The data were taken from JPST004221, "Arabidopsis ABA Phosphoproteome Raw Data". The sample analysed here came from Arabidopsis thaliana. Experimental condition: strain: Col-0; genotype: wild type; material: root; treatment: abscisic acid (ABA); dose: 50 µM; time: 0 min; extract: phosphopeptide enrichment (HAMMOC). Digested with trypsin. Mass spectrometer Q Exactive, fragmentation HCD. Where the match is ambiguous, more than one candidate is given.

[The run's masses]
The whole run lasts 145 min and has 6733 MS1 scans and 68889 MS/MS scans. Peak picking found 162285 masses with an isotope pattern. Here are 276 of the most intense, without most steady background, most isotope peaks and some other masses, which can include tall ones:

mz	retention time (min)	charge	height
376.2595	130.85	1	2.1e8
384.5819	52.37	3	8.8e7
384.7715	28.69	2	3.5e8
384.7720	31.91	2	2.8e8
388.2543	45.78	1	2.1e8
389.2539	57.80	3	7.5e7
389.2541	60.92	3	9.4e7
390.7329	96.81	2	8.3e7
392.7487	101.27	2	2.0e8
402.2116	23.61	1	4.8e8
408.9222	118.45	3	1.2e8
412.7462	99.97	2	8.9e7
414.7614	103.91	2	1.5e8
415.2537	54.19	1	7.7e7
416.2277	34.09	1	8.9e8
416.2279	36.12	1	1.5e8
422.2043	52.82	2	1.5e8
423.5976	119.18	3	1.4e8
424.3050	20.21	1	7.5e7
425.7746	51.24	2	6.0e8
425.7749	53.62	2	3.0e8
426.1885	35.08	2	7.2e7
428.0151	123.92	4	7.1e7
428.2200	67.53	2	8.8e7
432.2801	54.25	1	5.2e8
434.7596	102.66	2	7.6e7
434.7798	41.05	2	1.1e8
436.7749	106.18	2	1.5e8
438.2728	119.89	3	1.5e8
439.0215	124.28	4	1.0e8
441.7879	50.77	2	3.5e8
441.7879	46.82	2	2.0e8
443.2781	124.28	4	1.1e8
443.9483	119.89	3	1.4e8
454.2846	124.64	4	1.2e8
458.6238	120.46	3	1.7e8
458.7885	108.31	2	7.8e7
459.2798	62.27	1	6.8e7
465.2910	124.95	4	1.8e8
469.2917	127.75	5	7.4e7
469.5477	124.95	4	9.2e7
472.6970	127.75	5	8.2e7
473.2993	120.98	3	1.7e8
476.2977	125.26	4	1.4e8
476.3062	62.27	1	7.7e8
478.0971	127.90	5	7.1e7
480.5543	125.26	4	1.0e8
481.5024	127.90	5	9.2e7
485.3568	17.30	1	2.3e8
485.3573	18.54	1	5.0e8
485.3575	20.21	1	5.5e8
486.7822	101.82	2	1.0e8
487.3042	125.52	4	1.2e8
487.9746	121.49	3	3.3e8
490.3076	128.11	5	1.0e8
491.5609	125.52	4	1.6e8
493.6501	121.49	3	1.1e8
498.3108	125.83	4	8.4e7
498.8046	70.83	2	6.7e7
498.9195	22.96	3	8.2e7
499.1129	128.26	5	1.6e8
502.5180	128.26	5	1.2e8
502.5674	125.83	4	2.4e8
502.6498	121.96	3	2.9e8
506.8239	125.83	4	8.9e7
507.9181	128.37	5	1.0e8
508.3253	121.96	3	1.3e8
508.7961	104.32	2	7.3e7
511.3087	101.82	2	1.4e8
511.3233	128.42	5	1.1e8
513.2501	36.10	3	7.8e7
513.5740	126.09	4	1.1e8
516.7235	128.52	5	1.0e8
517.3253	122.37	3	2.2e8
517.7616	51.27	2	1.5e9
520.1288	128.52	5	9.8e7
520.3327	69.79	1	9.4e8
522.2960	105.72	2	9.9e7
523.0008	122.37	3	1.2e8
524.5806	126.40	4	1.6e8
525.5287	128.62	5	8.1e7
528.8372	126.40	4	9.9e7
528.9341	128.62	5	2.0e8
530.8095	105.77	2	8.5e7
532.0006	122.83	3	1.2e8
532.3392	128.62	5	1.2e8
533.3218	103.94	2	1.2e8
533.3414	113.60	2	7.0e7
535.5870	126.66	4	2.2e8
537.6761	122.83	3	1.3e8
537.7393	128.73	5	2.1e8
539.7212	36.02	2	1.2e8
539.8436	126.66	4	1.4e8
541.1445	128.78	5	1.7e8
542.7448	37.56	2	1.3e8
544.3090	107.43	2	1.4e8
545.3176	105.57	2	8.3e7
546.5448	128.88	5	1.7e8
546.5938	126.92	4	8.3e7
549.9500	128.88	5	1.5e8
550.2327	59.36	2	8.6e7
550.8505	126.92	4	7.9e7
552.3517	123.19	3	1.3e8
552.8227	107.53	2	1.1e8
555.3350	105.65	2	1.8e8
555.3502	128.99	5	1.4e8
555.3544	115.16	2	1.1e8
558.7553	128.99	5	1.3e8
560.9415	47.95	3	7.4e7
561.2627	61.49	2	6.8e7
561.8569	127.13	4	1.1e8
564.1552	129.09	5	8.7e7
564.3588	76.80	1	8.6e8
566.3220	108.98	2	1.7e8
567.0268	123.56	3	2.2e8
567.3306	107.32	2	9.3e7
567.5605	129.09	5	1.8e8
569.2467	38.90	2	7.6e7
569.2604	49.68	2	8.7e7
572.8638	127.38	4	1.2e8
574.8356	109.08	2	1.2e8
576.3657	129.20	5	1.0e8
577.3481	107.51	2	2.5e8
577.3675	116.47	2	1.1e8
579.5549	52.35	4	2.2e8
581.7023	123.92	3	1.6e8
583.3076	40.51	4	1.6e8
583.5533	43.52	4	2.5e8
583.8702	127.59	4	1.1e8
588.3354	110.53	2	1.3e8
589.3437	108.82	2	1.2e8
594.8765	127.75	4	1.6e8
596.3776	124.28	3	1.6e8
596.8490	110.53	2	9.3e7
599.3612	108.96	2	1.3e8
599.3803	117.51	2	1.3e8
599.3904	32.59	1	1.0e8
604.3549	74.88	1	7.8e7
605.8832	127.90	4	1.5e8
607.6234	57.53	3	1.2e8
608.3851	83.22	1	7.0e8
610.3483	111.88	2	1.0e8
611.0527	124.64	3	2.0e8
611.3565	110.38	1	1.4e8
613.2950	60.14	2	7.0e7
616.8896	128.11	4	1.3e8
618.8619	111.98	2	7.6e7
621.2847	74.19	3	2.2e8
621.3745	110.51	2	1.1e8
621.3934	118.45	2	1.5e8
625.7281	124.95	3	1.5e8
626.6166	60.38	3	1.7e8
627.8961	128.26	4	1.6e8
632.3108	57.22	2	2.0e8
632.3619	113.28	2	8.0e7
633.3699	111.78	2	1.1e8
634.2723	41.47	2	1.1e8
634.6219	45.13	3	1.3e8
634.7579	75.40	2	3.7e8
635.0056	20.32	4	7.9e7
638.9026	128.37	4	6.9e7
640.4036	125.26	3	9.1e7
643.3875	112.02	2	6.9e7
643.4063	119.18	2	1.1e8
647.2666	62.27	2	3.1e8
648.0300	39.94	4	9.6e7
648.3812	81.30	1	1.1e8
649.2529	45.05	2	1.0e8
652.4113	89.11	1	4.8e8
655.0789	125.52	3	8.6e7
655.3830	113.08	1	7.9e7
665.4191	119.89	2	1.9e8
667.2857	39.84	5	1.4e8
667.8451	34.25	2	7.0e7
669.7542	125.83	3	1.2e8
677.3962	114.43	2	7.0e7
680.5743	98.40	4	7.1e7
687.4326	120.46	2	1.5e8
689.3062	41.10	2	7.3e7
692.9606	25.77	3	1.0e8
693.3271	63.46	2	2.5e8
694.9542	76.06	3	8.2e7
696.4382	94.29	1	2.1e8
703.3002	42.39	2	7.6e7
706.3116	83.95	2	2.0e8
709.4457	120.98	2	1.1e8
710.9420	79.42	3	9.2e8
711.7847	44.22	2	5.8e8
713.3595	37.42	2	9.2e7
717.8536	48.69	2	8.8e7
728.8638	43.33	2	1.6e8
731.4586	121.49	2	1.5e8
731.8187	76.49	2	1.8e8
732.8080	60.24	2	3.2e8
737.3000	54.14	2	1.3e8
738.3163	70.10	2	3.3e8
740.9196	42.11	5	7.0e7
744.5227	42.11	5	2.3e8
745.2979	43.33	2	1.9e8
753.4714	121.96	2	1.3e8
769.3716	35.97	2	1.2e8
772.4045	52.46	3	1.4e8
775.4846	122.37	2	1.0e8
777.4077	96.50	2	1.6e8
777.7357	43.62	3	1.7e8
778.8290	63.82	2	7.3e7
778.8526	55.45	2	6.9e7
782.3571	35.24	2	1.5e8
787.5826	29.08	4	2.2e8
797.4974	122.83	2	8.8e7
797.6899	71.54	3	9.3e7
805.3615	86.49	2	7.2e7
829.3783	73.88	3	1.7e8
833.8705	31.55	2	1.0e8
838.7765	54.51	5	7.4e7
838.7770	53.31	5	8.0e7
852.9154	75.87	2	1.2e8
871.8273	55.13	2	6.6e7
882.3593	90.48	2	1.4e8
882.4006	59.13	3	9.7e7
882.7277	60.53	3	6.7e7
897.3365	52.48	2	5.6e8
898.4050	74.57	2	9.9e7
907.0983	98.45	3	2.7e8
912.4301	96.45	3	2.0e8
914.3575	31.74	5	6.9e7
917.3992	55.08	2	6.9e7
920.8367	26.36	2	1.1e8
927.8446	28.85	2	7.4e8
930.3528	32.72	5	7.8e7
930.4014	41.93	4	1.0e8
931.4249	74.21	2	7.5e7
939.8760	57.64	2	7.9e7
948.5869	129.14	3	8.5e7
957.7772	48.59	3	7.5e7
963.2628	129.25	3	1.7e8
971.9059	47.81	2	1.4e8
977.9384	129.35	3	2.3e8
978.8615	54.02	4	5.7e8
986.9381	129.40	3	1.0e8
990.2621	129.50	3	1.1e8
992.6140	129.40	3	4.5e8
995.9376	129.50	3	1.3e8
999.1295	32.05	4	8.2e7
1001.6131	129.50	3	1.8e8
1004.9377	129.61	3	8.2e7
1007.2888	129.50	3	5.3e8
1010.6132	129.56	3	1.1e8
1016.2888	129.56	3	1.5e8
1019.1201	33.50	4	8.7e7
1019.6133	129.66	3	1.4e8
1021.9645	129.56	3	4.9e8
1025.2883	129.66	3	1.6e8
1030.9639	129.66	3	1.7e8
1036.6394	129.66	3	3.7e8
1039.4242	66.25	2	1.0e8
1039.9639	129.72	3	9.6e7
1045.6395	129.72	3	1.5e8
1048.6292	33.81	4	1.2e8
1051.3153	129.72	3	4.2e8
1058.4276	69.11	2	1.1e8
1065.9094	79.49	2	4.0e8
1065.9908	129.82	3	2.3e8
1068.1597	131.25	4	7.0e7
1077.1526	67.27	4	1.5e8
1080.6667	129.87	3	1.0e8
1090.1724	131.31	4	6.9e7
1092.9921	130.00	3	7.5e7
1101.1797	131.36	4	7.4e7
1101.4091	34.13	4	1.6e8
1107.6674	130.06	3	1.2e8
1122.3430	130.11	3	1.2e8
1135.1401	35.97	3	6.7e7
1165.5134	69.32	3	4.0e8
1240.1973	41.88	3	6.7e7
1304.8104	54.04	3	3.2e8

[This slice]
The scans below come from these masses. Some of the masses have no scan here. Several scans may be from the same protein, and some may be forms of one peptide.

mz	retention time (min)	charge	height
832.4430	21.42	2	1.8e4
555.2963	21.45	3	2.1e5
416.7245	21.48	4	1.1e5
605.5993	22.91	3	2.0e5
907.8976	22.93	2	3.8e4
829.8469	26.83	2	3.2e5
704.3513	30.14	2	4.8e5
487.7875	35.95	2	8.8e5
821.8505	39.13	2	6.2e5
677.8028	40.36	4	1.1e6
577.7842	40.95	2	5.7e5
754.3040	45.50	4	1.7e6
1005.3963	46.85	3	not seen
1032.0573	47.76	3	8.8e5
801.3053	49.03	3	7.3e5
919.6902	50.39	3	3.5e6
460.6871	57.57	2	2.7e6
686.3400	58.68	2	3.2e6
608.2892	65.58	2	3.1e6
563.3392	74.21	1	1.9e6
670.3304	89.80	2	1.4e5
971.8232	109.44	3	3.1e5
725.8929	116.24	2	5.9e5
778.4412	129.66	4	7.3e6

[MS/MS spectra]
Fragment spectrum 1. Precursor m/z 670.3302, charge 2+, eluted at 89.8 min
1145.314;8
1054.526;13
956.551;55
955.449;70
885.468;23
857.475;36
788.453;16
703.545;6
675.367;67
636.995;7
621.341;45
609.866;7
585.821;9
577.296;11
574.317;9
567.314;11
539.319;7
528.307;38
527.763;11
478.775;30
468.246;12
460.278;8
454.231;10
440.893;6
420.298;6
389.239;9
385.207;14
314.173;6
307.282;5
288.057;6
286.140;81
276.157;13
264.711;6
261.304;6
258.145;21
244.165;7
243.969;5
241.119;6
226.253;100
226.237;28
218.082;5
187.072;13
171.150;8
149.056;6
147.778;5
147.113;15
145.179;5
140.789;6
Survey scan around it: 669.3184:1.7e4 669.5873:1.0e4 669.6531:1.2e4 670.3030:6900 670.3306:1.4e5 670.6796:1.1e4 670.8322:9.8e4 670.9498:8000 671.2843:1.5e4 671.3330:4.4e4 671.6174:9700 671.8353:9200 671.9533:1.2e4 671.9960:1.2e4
Peptide candidates:
* ADVVS(ph)ITNALEK: 0.99
What each peak is:
147.113 → y1
187.072 → b2
258.145 → a3
276.157 → y2
286.140 → b3
314.173 → internal-DVV
385.207 → b4
389.239 → y3
454.231 → b5-H3PO4
460.278 → y4
478.775 → y9-H3PO4²⁺
527.763 → y9²⁺
528.307 → y10-H3PO4²⁺
567.314 → b6-H3PO4
574.317 → y5
577.296 → y10²⁺
585.821 → y11-H3PO4²⁺
621.341 → precursor-H3PO4²⁺
675.367 → y6
788.453 → y7
857.475 → y8-H3PO4
955.449 → y8
956.551 → y9-H3PO4
1054.526 → y9

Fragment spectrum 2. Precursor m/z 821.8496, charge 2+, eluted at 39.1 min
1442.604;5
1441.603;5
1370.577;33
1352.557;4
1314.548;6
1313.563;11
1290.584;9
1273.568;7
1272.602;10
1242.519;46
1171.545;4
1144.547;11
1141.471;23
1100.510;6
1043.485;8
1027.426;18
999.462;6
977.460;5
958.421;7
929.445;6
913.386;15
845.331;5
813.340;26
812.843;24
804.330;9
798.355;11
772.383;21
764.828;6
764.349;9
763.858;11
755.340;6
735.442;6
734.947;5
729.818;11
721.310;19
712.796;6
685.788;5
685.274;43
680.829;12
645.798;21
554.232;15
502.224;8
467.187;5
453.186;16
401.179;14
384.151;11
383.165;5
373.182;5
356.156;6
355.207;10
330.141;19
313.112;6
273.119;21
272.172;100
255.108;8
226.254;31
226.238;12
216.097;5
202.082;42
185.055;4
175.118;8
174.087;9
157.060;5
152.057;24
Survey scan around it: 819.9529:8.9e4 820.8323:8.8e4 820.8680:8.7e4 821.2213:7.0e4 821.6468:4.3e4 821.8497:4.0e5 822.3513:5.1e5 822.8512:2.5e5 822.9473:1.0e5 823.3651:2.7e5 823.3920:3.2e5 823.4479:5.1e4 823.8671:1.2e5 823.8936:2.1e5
Peptide candidates:
* NSAGATNNDIMTT(ph)PR: 0.99
What each peak is:
174.087 → a2
175.118 → y1
185.055 → b2-NH3
202.082 → b2
216.097 → internal-TN
255.108 → b3-H2O
272.172 → y2
273.119 → b3
313.112 → b4-NH3
330.141 → b4
355.207 → y3-H3PO4
373.182 → a5
383.165 → b5-H2O
384.151 → b5-NH3
401.179 → b5
453.186 → y3
502.224 → b6
554.232 → y4
685.274 → y5
685.788 → y12²⁺
712.796 → y13-NH3²⁺
721.310 → y13²⁺
764.828 → y14²⁺
798.355 → y6
812.843 → precursor-H2O²⁺
813.340 → precursor-NH3²⁺
845.331 → b9
913.386 → y7
929.445 → y8-H3PO4
958.421 → b10
1027.426 → y8
1043.485 → y9-H3PO4
1141.471 → y9
1144.547 → y10-H3PO4
1242.519 → y10
1272.602 → y12-H3PO4
1313.563 → y11
1352.557 → y12-H2O
1370.577 → y12
1441.603 → y13
1442.604 → y13 isotope

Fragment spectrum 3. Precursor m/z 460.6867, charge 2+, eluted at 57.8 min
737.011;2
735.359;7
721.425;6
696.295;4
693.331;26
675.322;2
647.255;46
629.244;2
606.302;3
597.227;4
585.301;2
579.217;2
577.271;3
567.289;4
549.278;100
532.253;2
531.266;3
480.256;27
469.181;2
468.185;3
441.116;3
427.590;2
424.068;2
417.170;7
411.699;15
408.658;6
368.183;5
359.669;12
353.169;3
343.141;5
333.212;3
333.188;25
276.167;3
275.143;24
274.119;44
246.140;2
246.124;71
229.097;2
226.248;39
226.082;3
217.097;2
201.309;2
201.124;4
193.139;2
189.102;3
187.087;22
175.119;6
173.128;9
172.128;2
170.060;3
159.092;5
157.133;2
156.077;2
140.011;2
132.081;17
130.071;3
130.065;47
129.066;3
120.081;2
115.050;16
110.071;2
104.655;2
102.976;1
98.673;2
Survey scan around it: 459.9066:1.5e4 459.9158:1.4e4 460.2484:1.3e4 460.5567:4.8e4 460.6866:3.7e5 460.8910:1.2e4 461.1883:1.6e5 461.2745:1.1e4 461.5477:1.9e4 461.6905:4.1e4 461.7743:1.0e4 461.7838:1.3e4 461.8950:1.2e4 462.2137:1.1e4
Peptide candidates:
* SWS(ph)FGTR: 0.99
What each peak is:
120.081 → immonium F
159.092 → immonium W
175.119 → y1
246.124 → a2
274.119 → b2
275.143 → y5-H3PO4²⁺
276.167 → y2
333.188 → y3
343.141 → b3-H3PO4
368.183 → y6-H3PO4²⁺
408.658 → y6-NH3²⁺
411.699 → precursor-H3PO4²⁺
417.170 → y6²⁺
441.116 → b3
480.256 → y4
549.278 → y5-H3PO4
629.244 → y5-H2O
647.255 → y5
735.359 → y6-H3PO4

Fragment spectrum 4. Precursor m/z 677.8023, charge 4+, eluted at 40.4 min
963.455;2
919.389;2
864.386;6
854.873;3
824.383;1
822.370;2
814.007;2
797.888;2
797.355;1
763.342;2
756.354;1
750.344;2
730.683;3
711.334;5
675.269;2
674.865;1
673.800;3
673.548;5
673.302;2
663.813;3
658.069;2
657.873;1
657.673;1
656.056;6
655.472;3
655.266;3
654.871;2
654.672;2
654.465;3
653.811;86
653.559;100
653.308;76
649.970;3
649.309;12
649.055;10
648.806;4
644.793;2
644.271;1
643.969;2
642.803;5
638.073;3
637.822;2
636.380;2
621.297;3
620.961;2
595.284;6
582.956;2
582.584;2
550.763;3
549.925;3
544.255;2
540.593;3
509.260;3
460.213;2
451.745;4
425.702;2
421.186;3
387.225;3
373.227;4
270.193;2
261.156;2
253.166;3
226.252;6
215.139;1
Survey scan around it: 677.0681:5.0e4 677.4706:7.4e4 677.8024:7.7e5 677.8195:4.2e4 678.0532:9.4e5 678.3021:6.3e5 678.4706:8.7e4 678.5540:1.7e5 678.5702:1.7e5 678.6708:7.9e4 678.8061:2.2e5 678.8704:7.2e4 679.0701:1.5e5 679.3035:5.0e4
Peptide candidates:
* IRPS(ph)LSHEDGDHPSHVNSLEC(cam)NK: 0.55
* IRPSLS(ph)HEDGDHPSHVNSLEC(cam)NK: 0.45
What each peak is, taking the likeliest candidate:
253.166 → b2-NH3
261.156 → y2
270.193 → b2
387.225 → b7-H3PO4²⁺
421.186 → y3
451.745 → b8-H3PO4²⁺
509.260 → b9-H3PO4²⁺
550.763 → y9²⁺
582.584 → b15³⁺
595.284 → b11-H3PO4²⁺
636.380 → b6-H3PO4
642.803 → y11²⁺
644.271 → b11²⁺
653.308 → precursor-H3PO4⁴⁺
653.559 → precursor-H3PO4⁴⁺ isotope
653.811 → precursor-H3PO4⁴⁺ 2nd isotope
663.813 → b12-H3PO4²⁺
673.302 → precursor-H2O⁴⁺
673.548 → precursor-NH3⁴⁺
673.800 → precursor-NH3⁴⁺ isotope
711.334 → y12²⁺
750.344 → y6
763.342 → b20³⁺
797.355 → y14²⁺
824.383 → b15-H3PO4²⁺
854.873 → y15²⁺
864.386 → y7
919.389 → y16²⁺
963.455 → y8

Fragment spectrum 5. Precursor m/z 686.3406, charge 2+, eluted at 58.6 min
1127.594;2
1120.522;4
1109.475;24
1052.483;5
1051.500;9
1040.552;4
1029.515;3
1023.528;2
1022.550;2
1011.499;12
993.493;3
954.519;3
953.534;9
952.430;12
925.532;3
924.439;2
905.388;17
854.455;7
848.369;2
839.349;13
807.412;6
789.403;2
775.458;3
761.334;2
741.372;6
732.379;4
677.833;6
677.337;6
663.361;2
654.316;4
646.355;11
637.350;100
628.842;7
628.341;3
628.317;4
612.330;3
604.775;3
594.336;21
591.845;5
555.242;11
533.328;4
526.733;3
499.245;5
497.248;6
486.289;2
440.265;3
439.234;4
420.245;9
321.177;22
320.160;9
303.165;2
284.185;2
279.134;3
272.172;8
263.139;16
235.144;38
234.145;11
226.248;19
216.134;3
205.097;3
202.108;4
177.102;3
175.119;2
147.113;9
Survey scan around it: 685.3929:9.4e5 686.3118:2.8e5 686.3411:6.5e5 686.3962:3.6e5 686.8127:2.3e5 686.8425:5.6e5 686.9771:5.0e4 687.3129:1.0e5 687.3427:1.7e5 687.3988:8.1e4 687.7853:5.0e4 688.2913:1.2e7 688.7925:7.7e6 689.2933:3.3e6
Peptide candidates:
* RIC(cam)S(ph)LEIVSSK: 0.99
What each peak is:
147.113 → y1
216.134 → y2-H2O
234.145 → y2
303.165 → y3-H2O
321.177 → y3
420.245 → y4
499.245 → b4-H3PO4
533.328 → y5
604.775 → b10-NH3²⁺
612.330 → b5-H3PO4
637.350 → precursor-H3PO4²⁺
677.337 → precursor-H2O²⁺
677.833 → precursor-H2O²⁺ isotope
741.372 → b6-H3PO4
775.458 → y7
839.349 → b6
854.455 → b7-H3PO4
924.439 → y8-H2O
952.430 → b7
1040.552 → b9-H3PO4
1051.500 → b8
1120.522 → b9-H2O
1127.594 → b10-H3PO4

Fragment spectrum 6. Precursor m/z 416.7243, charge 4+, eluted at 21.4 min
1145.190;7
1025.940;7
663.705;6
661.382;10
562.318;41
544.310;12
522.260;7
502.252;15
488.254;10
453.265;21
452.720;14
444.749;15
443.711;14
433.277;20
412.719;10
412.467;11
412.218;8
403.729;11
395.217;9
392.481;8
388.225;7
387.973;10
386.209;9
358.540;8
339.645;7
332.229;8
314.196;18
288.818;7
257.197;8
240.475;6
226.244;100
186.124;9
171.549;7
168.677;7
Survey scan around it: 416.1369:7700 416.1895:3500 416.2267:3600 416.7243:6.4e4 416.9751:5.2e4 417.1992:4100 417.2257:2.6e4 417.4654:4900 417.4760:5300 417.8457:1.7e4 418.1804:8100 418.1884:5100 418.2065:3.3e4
Peptide candidates:
* KKPAS(ph)PSQVVETGKK: 0.75
* KKPASPS(ph)QVVETGKK: 0.15
What each peak is, taking the likeliest candidate:
186.124 → internal-GK
257.197 → b2
332.229 → y3
403.729 → b8-H3PO4²⁺
412.218 → precursor-H2O⁴⁺
412.467 → precursor-NH3⁴⁺
412.719 → precursor-NH3⁴⁺ isotope
433.277 → y4
443.711 → b8-H2O²⁺
452.720 → b8²⁺
453.265 → b9-H3PO4²⁺
502.252 → b9²⁺
544.310 → y5-H2O
562.318 → y5
661.382 → y6

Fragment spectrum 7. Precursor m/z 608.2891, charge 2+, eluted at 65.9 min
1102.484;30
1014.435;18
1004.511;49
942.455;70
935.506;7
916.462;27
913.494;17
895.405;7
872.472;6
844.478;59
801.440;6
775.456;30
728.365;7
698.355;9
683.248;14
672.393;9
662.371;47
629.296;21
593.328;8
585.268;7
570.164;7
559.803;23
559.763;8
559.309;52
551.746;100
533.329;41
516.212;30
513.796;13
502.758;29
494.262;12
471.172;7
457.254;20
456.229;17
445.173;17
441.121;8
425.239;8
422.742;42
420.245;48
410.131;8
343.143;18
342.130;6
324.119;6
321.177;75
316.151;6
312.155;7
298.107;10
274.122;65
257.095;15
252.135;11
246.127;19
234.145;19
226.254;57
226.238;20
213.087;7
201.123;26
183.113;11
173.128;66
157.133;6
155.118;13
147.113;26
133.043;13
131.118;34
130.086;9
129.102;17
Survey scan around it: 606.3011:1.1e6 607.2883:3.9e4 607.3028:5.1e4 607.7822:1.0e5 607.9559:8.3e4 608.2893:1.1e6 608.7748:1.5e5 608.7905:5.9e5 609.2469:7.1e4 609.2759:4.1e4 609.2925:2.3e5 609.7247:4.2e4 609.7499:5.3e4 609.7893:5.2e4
Against scan 5, the neutral mass is about 156.10 Da lighter. The peaks in common include that scan's y1, y2, y3, y4, y5 and y7. Shifted by that mass: that scan's b6 to 683.248 (b5 here), b8 to 895.405 (b7 here).
Peptide candidates:
* IC(cam)S(ph)LEIVSSK: 0.99
What each peak is:
129.102 → y1-H2O
130.086 → y1-NH3
133.043 → immonium C(cam)
147.113 → y1
234.145 → y2
246.127 → a2
274.122 → b2
321.177 → y3
343.143 → b3-H3PO4
410.131 → internal-S(ph)LE
420.245 → y4
422.742 → y8-H3PO4²⁺
441.121 → b3
456.229 → b4-H3PO4
502.758 → y9-H3PO4²⁺
533.329 → y5
551.746 → y9²⁺
570.164 → internal-C(cam)S(ph)LE
585.268 → b5-H3PO4
662.371 → y6
683.248 → b5
698.355 → b6-H3PO4
775.456 → y7
844.478 → y8-H3PO4
895.405 → b7
942.455 → y8
1004.511 → y9-H3PO4
1102.484 → y9

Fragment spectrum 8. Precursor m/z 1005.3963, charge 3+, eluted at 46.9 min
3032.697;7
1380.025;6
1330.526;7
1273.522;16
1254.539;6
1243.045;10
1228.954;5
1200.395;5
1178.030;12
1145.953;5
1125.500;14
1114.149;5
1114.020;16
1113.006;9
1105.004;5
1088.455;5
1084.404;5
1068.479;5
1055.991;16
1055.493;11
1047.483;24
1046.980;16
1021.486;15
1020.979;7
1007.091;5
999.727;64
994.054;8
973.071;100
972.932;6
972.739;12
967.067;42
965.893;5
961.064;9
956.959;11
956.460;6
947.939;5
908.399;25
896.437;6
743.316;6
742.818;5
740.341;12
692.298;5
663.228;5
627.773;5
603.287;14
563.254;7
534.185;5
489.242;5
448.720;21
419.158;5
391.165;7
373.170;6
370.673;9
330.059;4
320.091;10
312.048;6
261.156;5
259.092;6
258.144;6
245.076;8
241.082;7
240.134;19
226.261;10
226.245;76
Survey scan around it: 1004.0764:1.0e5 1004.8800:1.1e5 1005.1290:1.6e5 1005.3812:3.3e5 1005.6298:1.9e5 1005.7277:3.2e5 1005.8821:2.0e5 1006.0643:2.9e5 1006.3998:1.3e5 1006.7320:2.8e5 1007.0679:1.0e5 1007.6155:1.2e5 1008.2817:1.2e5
Peptide candidates:
* EKNSVS(ph)DDDEPSFTEEGGDGVHNEANR: 0.75
* EKNS(ph)VSDDDEPSFTEEGGDGVHNEANR: 0.10
What each peak is, taking the likeliest candidate:
240.134 → b2-H2O
258.144 → b2
370.673 → y6²⁺
448.720 → y8²⁺
489.242 → y4
563.254 → y11²⁺
603.287 → y5
627.773 → y12²⁺
692.298 → y13²⁺
740.341 → y6
742.818 → y14²⁺
743.316 → y14²⁺ isotope
896.437 → y8
908.399 → y17²⁺
972.739 → precursor-H3PO4³⁺
972.932 → y18²⁺
999.727 → precursor-NH3³⁺
1068.479 → y10
1125.500 → y11
1228.954 → y22²⁺
1254.539 → y12

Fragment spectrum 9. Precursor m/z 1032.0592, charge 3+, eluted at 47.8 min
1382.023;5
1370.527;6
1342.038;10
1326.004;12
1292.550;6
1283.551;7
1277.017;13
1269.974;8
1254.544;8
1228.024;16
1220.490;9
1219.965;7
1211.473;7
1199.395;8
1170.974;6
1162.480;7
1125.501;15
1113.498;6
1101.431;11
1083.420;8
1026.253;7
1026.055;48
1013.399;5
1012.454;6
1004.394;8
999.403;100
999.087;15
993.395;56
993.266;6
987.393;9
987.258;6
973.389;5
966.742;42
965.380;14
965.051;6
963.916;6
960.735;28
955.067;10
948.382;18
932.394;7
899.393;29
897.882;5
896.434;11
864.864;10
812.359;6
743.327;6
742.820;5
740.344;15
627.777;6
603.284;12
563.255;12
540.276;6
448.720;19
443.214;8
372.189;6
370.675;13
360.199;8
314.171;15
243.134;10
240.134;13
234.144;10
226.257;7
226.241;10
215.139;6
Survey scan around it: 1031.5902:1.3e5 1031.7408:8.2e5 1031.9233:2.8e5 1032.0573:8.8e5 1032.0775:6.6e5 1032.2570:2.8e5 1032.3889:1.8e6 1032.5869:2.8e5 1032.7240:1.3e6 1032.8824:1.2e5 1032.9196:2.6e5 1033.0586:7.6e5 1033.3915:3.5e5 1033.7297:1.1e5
Peptide candidates:
* EKNSVS(ph)DDDEPS(ph)FTEEGGDGVHNEANR: 0.65
* EKNS(ph)VSDDDEPS(ph)FTEEGGDGVHNEANR: 0.20
What each peak is, taking the likeliest candidate:
240.134 → b2-H2O
360.199 → y3
370.675 → y6²⁺
372.189 → b3
448.720 → y8²⁺
540.276 → b5-H2O
563.255 → y11²⁺
603.284 → y5
627.777 → y12²⁺
740.344 → y6
742.820 → y14²⁺
743.327 → y14²⁺ isotope
896.434 → y8
899.393 → y17-H3PO4²⁺
948.382 → y17²⁺
963.916 → y18-H3PO4²⁺
999.403 → precursor-H3PO4³⁺
1004.394 → y18-NH3²⁺
1026.055 → precursor-H2O³⁺
1101.431 → b10-H3PO4
1125.501 → y11
1254.544 → y12

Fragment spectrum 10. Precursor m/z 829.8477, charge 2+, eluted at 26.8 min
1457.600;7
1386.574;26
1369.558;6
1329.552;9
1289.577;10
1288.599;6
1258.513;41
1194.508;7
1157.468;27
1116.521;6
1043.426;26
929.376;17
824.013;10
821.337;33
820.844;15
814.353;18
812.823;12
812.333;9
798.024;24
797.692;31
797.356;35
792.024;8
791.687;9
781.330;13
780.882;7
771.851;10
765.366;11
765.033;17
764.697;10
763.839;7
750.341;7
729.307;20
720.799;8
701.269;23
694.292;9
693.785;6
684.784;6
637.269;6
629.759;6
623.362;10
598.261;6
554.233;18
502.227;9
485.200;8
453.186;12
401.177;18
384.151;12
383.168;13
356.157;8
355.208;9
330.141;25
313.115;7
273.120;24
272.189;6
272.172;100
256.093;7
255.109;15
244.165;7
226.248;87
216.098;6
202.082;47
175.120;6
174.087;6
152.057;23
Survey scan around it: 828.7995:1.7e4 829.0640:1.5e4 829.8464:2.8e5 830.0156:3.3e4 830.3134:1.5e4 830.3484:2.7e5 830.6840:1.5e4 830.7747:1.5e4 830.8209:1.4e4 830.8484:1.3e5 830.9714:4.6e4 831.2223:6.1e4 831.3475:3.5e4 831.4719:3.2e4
Relative to scan 2, the neutral mass is about 16.00 Da heavier. Shared peaks include that scan's b3, b4, b5, b6, y1, y2, y3 and y4. Shifted by that mass: that scan's y5 to 701.269, y6 to 814.353, y7 to 929.376, y8 to 1043.426, y9 to 1157.468.
Peptide candidates:
* NSAGATNNDIM(ox)TT(ph)PR: 0.99
What each peak is:
174.087 → a2
175.120 → y1
202.082 → b2
216.098 → internal-TN
255.109 → b3-H2O
256.093 → b3-NH3
272.172 → y2
273.120 → b3
313.115 → b4-NH3
330.141 → b4
355.208 → y3-H3PO4
383.168 → b5-H2O
384.151 → b5-NH3
401.177 → b5
453.186 → y3
485.200 → b6-NH3
502.227 → b6
554.233 → y4
598.261 → b7-H2O
629.759 → y10²⁺
637.269 → y5-CH4SO
684.784 → y12-H2O²⁺
693.785 → y12²⁺
694.292 → y12²⁺ isotope
701.269 → y5
720.799 → y13-NH3²⁺
729.307 → y13²⁺
814.353 → y6
820.844 → precursor-H2O²⁺
821.337 → precursor-NH3²⁺
929.376 → y7
1043.426 → y8
1157.468 → y9
1194.508 → y10-CH4SO
1258.513 → y10
1288.599 → y12-H3PO4
1329.552 → y11
1386.574 → y12
1457.600 → y13

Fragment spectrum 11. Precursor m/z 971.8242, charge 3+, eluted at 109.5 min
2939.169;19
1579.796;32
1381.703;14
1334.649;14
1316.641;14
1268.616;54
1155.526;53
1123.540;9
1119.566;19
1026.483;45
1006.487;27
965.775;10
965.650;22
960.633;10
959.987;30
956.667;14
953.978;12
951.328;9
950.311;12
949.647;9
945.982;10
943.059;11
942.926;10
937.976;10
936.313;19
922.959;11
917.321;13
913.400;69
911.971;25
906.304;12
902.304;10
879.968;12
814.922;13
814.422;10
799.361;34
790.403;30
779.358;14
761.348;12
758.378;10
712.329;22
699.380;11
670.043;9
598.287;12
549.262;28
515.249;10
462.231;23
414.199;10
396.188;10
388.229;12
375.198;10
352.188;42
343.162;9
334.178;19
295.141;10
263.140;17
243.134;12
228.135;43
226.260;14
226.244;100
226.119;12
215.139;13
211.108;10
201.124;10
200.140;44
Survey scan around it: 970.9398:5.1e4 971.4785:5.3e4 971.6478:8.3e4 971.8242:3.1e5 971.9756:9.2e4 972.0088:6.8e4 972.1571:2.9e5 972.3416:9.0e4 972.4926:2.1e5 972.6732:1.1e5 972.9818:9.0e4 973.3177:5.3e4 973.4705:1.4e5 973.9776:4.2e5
Peptide candidates:
* NLDATTYNLITNPTLLEINSYSSNNK: 0.99
What each peak is:
200.140 → a2
211.108 → b2-NH3
215.139 → internal-IT
228.135 → b2
243.134 → internal-LE
343.162 → b3
375.198 → y3
396.188 → b4-H2O
414.199 → b4
462.231 → y4
515.249 → b5
549.262 → y5
598.287 → b6-H2O
712.329 → y6
761.348 → b7-H2O
779.358 → b7
790.403 → y14²⁺
799.361 → y7
913.400 → y8
945.982 → y17-NH3²⁺
1006.487 → b9
1026.483 → y9
1119.566 → b10
1155.526 → y10
1268.616 → y11
1316.641 → b12-H2O
1334.649 → b12
1381.703 → y12
1579.796 → y14

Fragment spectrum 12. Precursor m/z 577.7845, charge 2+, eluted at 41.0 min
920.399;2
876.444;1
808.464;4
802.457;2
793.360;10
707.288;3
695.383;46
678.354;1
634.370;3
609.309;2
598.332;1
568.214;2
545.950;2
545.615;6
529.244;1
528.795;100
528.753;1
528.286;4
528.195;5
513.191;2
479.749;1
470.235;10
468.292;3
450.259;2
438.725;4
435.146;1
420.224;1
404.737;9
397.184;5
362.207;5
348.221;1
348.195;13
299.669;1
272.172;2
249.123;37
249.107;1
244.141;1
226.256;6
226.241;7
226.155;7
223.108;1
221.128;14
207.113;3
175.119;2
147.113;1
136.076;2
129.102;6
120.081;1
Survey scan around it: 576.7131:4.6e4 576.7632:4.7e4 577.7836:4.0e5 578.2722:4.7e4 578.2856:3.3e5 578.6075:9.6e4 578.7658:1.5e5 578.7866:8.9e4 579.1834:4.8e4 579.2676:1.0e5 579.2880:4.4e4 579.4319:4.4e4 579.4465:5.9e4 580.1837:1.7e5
Peptide candidates:
* TFIPKPES(ph)R: 0.99
What each peak is:
120.081 → immonium F
175.119 → y1
221.128 → a2
226.155 → internal-PK
244.141 → y2-H3PO4
249.123 → b2
299.669 → y5-H3PO4²⁺
348.195 → y6-H3PO4²⁺
362.207 → b3
397.184 → y6²⁺
404.737 → y7-H3PO4²⁺
470.235 → y4-H3PO4
528.795 → precursor-H3PO4²⁺
568.214 → y4
598.332 → y5-H3PO4
695.383 → y6-H3PO4
793.360 → y6
808.464 → y7-H3PO4

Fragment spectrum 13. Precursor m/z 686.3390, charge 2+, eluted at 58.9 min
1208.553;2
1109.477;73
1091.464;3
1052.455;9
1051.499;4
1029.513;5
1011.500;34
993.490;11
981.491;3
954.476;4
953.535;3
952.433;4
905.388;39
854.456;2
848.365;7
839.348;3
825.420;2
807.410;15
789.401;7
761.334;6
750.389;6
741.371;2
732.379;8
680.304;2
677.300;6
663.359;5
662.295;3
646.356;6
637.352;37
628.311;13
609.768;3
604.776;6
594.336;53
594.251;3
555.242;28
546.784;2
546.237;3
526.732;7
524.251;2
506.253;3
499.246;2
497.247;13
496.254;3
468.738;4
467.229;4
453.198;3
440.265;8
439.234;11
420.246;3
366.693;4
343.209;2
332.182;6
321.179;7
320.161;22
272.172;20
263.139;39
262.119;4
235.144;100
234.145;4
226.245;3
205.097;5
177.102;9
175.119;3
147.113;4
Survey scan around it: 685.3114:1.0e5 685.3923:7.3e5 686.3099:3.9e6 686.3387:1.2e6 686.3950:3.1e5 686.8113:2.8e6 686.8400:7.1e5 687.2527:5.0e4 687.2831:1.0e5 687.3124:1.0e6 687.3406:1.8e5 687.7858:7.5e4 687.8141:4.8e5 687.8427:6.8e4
The same precursor as scan 5 and at about the same time. Shared peaks include that scan's b6, b7, b8, y1, y2, y3 and y4.
Peptide candidates:
* RIC(cam)S(ph)LEIVSSK: 0.90
What each peak is:
147.113 → y1
234.145 → y2
321.179 → y3
420.246 → y4
499.246 → b4-H3PO4
604.776 → b10-NH3²⁺
637.352 → precursor-H3PO4²⁺
741.371 → b6-H3PO4
839.348 → b6
854.456 → b7-H3PO4
952.433 → b7
1051.499 → b8

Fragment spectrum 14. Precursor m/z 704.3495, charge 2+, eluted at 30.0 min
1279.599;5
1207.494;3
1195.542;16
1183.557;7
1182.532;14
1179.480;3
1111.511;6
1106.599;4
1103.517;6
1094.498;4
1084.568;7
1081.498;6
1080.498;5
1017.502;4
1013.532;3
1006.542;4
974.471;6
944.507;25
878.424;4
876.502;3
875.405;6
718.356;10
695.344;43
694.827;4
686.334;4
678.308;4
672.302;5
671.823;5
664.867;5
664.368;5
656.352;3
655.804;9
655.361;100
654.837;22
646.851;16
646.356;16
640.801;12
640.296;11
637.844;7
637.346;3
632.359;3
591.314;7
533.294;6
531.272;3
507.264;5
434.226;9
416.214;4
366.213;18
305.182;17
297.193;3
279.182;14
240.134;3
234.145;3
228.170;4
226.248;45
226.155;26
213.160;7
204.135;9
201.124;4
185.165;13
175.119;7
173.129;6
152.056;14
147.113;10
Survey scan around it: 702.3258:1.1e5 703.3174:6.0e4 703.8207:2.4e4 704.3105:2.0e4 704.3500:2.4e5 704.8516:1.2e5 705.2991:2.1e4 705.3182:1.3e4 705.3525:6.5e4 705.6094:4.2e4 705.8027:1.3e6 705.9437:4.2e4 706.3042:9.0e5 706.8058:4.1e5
Peptide candidates:
* KPAS(ph)PSQVVETGK: 0.99
What each peak is:
147.113 → y1
204.135 → y2
226.155 → b2
279.182 → b3-H2O
297.193 → b3
305.182 → y3
366.213 → b4-H3PO4
416.214 → y4-H2O
434.226 → y4
507.264 → y10-H3PO4²⁺
533.294 → y5
591.314 → y12-H3PO4²⁺
632.359 → y6
640.296 → y12²⁺
640.801 → y12²⁺ isotope
655.361 → precursor-H3PO4²⁺
695.344 → precursor-H2O²⁺
875.405 → b8
876.502 → b9-H3PO4
944.507 → y9
974.471 → b9
1013.532 → y10-H3PO4
1084.568 → y11-H3PO4
1103.517 → b10
1111.511 → y10
1182.532 → y11
1279.599 → y12

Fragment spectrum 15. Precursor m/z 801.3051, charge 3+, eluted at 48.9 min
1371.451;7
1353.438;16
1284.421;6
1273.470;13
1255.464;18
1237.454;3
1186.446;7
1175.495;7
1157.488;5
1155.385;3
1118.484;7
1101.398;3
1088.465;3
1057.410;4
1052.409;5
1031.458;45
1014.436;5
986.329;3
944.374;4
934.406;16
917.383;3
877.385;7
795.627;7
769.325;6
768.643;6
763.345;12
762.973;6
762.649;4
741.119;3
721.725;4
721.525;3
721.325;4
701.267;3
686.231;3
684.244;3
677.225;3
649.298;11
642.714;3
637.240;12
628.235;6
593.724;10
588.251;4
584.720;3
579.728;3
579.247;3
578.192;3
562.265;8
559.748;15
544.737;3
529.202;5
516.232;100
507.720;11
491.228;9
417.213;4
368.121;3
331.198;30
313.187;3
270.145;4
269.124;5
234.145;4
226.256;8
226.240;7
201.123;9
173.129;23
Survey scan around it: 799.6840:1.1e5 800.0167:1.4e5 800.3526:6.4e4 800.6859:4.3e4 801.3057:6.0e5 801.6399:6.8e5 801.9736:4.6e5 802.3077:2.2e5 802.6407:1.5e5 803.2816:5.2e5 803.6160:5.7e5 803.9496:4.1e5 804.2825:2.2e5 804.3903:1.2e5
Peptide candidates:
* SLS(ph)FSRS(ph)DDESPGNNSAC(cam)PSK: 0.60
* SLS(ph)FS(ph)RSDDESPGNNSAC(cam)PSK: 0.35
What each peak is, taking the likeliest candidate:
173.129 → a2
201.123 → b2
234.145 → y2
269.124 → internal-PGN
270.145 → b3-H3PO4
313.187 → y3-H2O
331.198 → y3
368.121 → b3
417.213 → b4-H3PO4
491.228 → y4
507.720 → y10-NH3²⁺
516.232 → y10²⁺
529.202 → b9-H3PO4²⁺
559.748 → y11²⁺
562.265 → y5
578.192 → b9²⁺
593.724 → b10-H3PO4²⁺
637.240 → b11-H3PO4²⁺
642.714 → b10²⁺
649.298 → y6
677.225 → b11-H2O²⁺
686.231 → b11²⁺
763.345 → y7
768.643 → precursor-H3PO4³⁺
795.627 → precursor-NH3³⁺
877.385 → y8
917.383 → y9-NH3
934.406 → y9
1014.436 → y10-NH3
1031.458 → y10
1052.409 → y19-H3PO4²⁺
1101.398 → y19²⁺
1118.484 → y11
1155.385 → b9
1186.446 → b10-H3PO4
1273.470 → b11-H3PO4
1284.421 → b10
1353.438 → b11-H2O
1371.451 → b11

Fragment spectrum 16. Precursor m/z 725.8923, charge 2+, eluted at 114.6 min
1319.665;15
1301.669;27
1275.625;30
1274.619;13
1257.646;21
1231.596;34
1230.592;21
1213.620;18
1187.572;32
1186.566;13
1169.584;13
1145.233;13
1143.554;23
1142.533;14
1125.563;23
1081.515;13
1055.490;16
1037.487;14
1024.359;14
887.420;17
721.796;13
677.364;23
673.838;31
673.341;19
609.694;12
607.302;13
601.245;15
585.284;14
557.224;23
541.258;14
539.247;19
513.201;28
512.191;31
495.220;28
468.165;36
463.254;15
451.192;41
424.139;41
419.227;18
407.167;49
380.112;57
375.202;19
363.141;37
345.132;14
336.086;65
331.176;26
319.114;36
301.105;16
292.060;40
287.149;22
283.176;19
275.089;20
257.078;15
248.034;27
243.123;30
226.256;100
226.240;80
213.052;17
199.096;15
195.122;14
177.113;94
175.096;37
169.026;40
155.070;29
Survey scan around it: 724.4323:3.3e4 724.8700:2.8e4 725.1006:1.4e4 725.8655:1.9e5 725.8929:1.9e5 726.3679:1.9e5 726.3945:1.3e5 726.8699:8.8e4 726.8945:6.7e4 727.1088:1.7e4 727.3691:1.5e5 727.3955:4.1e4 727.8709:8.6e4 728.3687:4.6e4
Peptide candidates: unknown

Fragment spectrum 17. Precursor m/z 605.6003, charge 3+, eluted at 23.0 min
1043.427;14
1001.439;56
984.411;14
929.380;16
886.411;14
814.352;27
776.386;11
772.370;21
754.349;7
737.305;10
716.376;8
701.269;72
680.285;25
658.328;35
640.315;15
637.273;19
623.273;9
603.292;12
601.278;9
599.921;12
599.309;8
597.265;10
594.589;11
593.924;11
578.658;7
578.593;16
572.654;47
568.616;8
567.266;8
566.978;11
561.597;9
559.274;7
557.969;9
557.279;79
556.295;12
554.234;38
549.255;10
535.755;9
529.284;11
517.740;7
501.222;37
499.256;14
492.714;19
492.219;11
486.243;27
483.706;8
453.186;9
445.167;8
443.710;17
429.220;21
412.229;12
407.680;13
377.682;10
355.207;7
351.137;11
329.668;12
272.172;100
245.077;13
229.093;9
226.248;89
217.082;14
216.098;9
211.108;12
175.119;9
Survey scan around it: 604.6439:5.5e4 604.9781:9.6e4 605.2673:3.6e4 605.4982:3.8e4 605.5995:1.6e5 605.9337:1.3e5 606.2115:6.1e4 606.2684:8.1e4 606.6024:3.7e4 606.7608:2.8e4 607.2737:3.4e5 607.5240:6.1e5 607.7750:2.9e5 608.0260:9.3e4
Against scan 10, this peptide measures about 156.10 Da heavier. The peaks in common include scan 10's y1, y2, y3, y4, y5, y6, y7 and y8. Moved by the same mass: scan 10's b3 to 429.220 (b4 here), b4 to 486.243 (b5 here), b5 to 557.279 (b6 here), b6 to 658.328 (b7 here).
Peptide candidates:
* RNSAGATNNDIM(ox)TT(ph)PR: 0.99
What each peak is:
175.119 → y1
216.098 → internal-TN
229.093 → internal-NN
272.172 → y2
329.668 → b7²⁺
351.137 → y5²⁺
355.207 → y3-H3PO4
377.682 → b8-H2O²⁺
407.680 → y6²⁺
429.220 → b4
443.710 → b9²⁺
445.167 → internal-TNND
453.186 → y3
486.243 → b5
492.219 → b10-H2O²⁺
492.714 → b10-NH3²⁺
501.222 → b10²⁺
529.284 → a6
549.255 → b11-NH3²⁺
554.234 → y4
557.279 → b6
599.921 → precursor-NH3³⁺
603.292 → y5-H3PO4
637.273 → y5-CH4SO
640.315 → b7-H2O
658.328 → b7
701.269 → y5
716.376 → y6-H3PO4
772.370 → b8
814.352 → y6
886.411 → b9
929.380 → y7
984.411 → b10-NH3
1001.439 → b10
1043.427 → y8

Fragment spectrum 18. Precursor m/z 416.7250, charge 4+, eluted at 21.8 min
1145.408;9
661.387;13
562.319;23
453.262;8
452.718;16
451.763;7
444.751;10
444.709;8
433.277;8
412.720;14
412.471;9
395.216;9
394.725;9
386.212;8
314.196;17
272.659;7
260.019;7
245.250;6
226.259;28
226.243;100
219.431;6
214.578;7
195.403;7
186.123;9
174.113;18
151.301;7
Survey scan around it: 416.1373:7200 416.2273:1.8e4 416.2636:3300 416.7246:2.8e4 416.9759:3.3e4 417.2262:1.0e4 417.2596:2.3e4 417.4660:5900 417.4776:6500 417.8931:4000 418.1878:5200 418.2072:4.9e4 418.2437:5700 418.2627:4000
Peptide candidates:
* KKPAS(ph)PSQVVETGKK: 0.75
* KKPASPS(ph)QVVETGKK: 0.15
What each peak is, taking the likeliest candidate:
272.659 → y5-H2O²⁺
412.471 → precursor-NH3⁴⁺
412.720 → precursor-NH3⁴⁺ isotope
433.277 → y4
452.718 → b8²⁺
453.262 → b9-H3PO4²⁺
562.319 → y5
661.387 → y6

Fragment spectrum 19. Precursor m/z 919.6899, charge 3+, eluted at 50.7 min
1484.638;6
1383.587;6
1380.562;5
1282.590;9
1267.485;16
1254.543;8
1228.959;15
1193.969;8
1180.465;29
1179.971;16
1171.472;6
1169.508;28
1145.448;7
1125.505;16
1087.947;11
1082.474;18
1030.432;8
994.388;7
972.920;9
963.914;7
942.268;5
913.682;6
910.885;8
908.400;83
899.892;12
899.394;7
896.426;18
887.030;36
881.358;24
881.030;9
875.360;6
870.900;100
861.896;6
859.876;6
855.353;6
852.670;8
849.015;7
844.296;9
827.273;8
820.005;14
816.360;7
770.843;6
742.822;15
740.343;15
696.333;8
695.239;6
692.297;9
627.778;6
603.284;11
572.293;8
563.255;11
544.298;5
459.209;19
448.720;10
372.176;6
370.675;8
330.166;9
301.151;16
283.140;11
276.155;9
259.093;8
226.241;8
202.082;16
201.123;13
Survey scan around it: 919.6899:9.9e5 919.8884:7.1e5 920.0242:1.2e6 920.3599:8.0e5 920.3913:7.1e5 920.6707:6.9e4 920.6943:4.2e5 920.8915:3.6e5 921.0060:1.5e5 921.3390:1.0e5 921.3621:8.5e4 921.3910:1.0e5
Peptide candidates:
* NSVS(ph)DDDEPSFTEEGGDGVHNEANR: 0.99
What each peak is:
202.082 → b2
259.093 → internal-EE
283.140 → b3-H2O
301.151 → b3
370.675 → y6²⁺
448.720 → y8²⁺
563.255 → y11²⁺
603.284 → y5
627.778 → y12²⁺
692.297 → y13²⁺
740.343 → y6
742.822 → y14²⁺
816.360 → y15²⁺
844.296 → b8-H3PO4
852.670 → y23³⁺
859.876 → y16²⁺
887.030 → precursor-H3PO4³⁺
896.426 → y8
899.394 → y17-H2O²⁺
899.892 → y17-NH3²⁺
908.400 → y17²⁺
913.682 → precursor-H2O³⁺
942.268 → b8
963.914 → y18-H2O²⁺
972.920 → y18²⁺
1030.432 → y19²⁺
1087.947 → y20²⁺
1125.505 → y11
1179.971 → y22-H3PO4²⁺
1180.465 → y22-H3PO4²⁺ isotope
1228.959 → y22²⁺
1254.543 → y12
1383.587 → y13
1484.638 → y14

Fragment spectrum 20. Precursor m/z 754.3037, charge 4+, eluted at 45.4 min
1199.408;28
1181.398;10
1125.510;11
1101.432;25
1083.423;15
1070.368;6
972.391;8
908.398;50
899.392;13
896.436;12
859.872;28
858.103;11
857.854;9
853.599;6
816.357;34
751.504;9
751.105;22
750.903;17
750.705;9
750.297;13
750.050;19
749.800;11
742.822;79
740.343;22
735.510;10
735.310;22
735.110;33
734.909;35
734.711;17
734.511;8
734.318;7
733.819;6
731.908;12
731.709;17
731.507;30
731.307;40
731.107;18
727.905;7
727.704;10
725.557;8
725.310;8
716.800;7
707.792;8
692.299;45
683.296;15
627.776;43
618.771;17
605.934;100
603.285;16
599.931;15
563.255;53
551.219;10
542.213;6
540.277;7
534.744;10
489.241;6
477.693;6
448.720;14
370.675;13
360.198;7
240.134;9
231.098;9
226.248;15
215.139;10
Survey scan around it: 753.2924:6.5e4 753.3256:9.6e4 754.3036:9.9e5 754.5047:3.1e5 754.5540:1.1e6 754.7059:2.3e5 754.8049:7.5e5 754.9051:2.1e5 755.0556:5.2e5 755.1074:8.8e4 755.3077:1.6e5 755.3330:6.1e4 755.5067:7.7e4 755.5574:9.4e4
Against scan 19, this peptide measures about 257.14 Da heavier. Shared peaks include scan 19's y11, y11²⁺, y12²⁺, y13²⁺, y14²⁺, y15²⁺, y16²⁺ and y17²⁺. Moved by the same mass: that scan's b8 to 1199.408 (b10 here).
Peptide candidates:
* EKNS(ph)VSDDDEPSFTEEGGDGVHNEANR: 0.50
* EKNSVS(ph)DDDEPSFTEEGGDGVHNEANR: 0.45
What each peak is, taking the likeliest candidate:
231.098 → internal-TE
240.134 → b2-H2O
360.198 → y3
370.675 → y6²⁺
448.720 → y8²⁺
489.241 → y4
534.744 → y10²⁺
540.277 → b5-H3PO4
551.219 → b10-H3PO4²⁺
563.255 → y11²⁺
603.285 → y5
605.934 → y17³⁺
618.771 → y12-H2O²⁺
627.776 → y12²⁺
683.296 → y13-H2O²⁺
692.299 → y13²⁺
716.800 → b13-H3PO4²⁺
733.819 → y14-H2O²⁺
734.318 → y14-H2O²⁺ isotope
740.343 → y6
742.822 → y14²⁺
749.800 → precursor-H2O⁴⁺
750.050 → precursor-NH3⁴⁺
750.297 → precursor-NH3⁴⁺ isotope
816.357 → y15²⁺
859.872 → y16²⁺
896.436 → y8
899.392 → y17-H2O²⁺
908.398 → y17²⁺
972.391 → b9-H3PO4
1070.368 → b9
1101.432 → b10-H3PO4
1125.510 → y11
1181.398 → b10-H2O
1199.408 → b10

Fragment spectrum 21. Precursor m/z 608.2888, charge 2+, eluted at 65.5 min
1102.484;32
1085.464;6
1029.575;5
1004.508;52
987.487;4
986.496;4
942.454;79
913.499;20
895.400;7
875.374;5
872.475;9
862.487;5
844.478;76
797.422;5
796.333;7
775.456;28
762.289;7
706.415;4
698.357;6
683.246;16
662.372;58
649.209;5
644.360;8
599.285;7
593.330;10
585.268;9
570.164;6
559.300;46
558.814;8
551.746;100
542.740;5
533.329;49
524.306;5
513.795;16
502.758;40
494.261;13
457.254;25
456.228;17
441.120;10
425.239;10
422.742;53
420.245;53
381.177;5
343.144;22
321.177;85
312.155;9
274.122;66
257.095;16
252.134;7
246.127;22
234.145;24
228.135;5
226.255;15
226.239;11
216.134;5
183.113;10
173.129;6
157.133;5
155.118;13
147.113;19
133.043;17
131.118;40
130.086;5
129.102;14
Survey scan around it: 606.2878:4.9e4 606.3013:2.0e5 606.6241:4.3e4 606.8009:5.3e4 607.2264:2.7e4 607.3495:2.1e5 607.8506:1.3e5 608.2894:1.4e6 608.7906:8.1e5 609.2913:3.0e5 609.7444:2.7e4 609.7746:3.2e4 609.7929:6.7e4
The same precursor as scan 7 and at about the same time. The peaks in common include scan 7's y3, y4, y5, y6, y7, y8, y9 and y9²⁺.
Peptide candidates:
* IC(cam)S(ph)LEIVSSK: 0.99
What each peak is:
129.102 → y1-H2O
130.086 → y1-NH3
133.043 → immonium C(cam)
147.113 → y1
216.134 → y2-H2O
234.145 → y2
246.127 → a2
274.122 → b2
321.177 → y3
343.144 → b3-H3PO4
420.245 → y4
422.742 → y8-H3PO4²⁺
441.120 → b3
456.228 → b4-H3PO4
502.758 → y9-H3PO4²⁺
533.329 → y5
542.740 → y9-H2O²⁺
551.746 → y9²⁺
559.300 → precursor-H3PO4²⁺
570.164 → internal-C(cam)S(ph)LE
585.268 → b5-H3PO4
599.285 → precursor-H2O²⁺
644.360 → y6-H2O
662.372 → y6
683.246 → b5
698.357 → b6-H3PO4
775.456 → y7
796.333 → b6
797.422 → b7-H3PO4
844.478 → y8-H3PO4
895.400 → b7
942.454 → y8
1004.508 → y9-H3PO4
1085.464 → y9-NH3
1102.484 → y9

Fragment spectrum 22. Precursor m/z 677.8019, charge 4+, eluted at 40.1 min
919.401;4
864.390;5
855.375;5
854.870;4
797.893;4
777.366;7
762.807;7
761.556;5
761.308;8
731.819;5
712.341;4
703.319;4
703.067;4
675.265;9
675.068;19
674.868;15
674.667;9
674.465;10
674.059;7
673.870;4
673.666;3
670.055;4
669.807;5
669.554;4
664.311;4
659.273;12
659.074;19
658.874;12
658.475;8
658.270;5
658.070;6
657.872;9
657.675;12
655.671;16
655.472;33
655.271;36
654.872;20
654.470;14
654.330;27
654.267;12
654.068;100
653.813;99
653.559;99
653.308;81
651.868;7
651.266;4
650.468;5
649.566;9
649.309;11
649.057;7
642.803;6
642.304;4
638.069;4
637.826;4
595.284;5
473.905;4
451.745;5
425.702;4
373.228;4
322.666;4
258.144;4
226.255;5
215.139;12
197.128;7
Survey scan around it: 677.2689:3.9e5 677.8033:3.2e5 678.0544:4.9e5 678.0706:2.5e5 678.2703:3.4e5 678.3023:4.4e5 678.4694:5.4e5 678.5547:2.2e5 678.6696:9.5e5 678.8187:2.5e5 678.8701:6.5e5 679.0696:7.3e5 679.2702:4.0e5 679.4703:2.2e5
Peptide candidates:
* IRPS(ph)LSHEDGDHPSHVNSLEC(cam)NK: 0.45
* IRPSLS(ph)HEDGDHPSHVNSLEC(cam)NK: 0.45
What each peak is, taking the likeliest candidate:
451.745 → b8-H3PO4²⁺
595.284 → b11-H3PO4²⁺
642.803 → y11²⁺
653.308 → precursor-H3PO4⁴⁺
653.559 → precursor-H3PO4⁴⁺ isotope
653.813 → precursor-H3PO4⁴⁺ 2nd isotope
654.068 → precursor-H3PO4⁴⁺ 3rd isotope
712.341 → b13-H3PO4²⁺
854.870 → y15²⁺
855.375 → y15²⁺ isotope
864.390 → y7
919.401 → y16²⁺

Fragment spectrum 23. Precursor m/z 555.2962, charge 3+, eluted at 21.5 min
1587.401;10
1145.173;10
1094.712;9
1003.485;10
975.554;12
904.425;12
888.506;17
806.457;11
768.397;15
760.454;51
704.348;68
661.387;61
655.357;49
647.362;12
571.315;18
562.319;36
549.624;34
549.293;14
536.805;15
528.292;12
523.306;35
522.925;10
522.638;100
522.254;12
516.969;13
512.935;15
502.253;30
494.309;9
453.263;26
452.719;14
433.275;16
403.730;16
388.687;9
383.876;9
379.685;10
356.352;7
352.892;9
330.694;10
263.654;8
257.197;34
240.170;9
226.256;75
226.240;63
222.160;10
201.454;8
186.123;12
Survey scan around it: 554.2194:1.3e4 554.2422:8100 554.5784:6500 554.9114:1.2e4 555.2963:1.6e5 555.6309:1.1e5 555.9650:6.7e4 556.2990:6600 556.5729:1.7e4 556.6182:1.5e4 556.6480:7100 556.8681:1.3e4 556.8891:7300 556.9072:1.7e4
Peptide candidates:
* KKPAS(ph)PSQVVETGKK: 0.99
What each peak is:
186.123 → internal-GK
240.170 → b2-NH3
257.197 → b2
379.685 → b7-H2O²⁺
388.687 → b7²⁺
403.730 → b8-H3PO4²⁺
433.275 → y4
452.719 → b8²⁺
453.263 → b9-H3PO4²⁺
494.309 → b5-H3PO4
502.253 → b9²⁺
522.638 → precursor-H3PO4³⁺
528.292 → y10-NH3²⁺
536.805 → y10²⁺
549.293 → precursor-H2O³⁺
549.624 → precursor-NH3³⁺
562.319 → y5
571.315 → y11-H3PO4²⁺
655.357 → y13-H3PO4²⁺
661.387 → y6
704.348 → y13²⁺
760.454 → y7
768.397 → y14²⁺
806.457 → b8-H3PO4
888.506 → y8
904.425 → b8
975.554 → y9
1003.485 → b9

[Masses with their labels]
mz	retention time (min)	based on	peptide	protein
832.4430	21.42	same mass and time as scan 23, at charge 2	KKPAS(ph)PSQVVETGKK	hypothetical protein (A0A7G2E200)
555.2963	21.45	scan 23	KKPAS(ph)PSQVVETGKK	hypothetical protein (A0A7G2E200)
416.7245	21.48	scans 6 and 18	KKPAS(ph)PSQVVETGKK (site uncertain)	hypothetical protein (A0A7G2E200)
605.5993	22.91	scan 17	RNSAGATNNDIM(ox)TT(ph)PR	MAP65-7
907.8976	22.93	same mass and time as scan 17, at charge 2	RNSAGATNNDIM(ox)TT(ph)PR	MAP65-7
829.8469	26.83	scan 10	NSAGATNNDIM(ox)TT(ph)PR	MAP65-7
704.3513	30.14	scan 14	KPAS(ph)PSQVVETGK	hypothetical protein (A0A7G2E200)
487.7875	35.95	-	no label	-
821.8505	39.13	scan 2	NSAGATNNDIMTT(ph)PR	MAP65-7
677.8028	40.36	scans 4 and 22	IRPS(ph)LSHEDGDHPSHVNSLEC(cam)NK (site uncertain)	F16F4.11 protein (Q9LMN5)
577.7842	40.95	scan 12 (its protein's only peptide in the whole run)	TFIPKPES(ph)R	F7F23.10 (rests on one peptide)
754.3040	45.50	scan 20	EKNS(ph)VSDDDEPSFTEEGGDGVHNEANR (site uncertain)	F16F4.11 protein (Q9LMN5)
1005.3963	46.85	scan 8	EKNSVS(ph)DDDEPSFTEEGGDGVHNEANR (site uncertain)	F16F4.11 protein (Q9LMN5)
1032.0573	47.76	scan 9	EKNSVS(ph)DDDEPS(ph)FTEEGGDGVHNEANR (site uncertain)	F16F4.11 protein (Q9LMN5)
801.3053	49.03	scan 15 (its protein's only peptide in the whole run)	SLS(ph)FSRS(ph)DDESPGNNSAC(cam)PSK (site uncertain)	MQD22.16 (rests on one peptide)
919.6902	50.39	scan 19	NSVS(ph)DDDEPSFTEEGGDGVHNEANR	F16F4.11 protein (Q9LMN5)
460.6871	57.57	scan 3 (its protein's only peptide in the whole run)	SWS(ph)FGTR	hypothetical protein (A0A178V5E1) (rests on one peptide)
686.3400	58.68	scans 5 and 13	RIC(cam)S(ph)LEIVSSK	CYP81F4
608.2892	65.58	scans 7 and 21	IC(cam)S(ph)LEIVSSK	CYP81F4
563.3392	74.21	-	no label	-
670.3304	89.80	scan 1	ADVVS(ph)ITNALEK	ASNAP2 (or a close relative)
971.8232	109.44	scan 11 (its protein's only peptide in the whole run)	NLDATTYNLITNPTLLEINSYSSNNK	Alpha-galactosidase (Q9LIN8) (rests on one peptide)
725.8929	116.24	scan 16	no label	-
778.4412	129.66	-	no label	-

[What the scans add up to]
- Scans 2, 10 and 17: 2 peptides of 65-kDa microtubule-associated protein 7 (MAP65-7, Q8L836). These scans cover residues 538-553 of its 603 residues.
- Scans 4, 8, 9, 19, 20 and 22: 3 peptides of F16F4.11 protein (At1g21200, Q9LMN5). These scans cover residues 81-107 and 321-343 of its 443 residues.
- Scans 5, 7, 13 and 21: 2 peptides of Cytochrome P450 81F4 (CYP81F4, Q9SZU1). These scans cover residues 129-139 of its 501 residues.
- Scans 6, 14, 18 and 23: 2 peptides of hypothetical protein (AT9943_LOCUS3823, A0A7G2E200). These scans cover residues 10-24 of its 131 residues.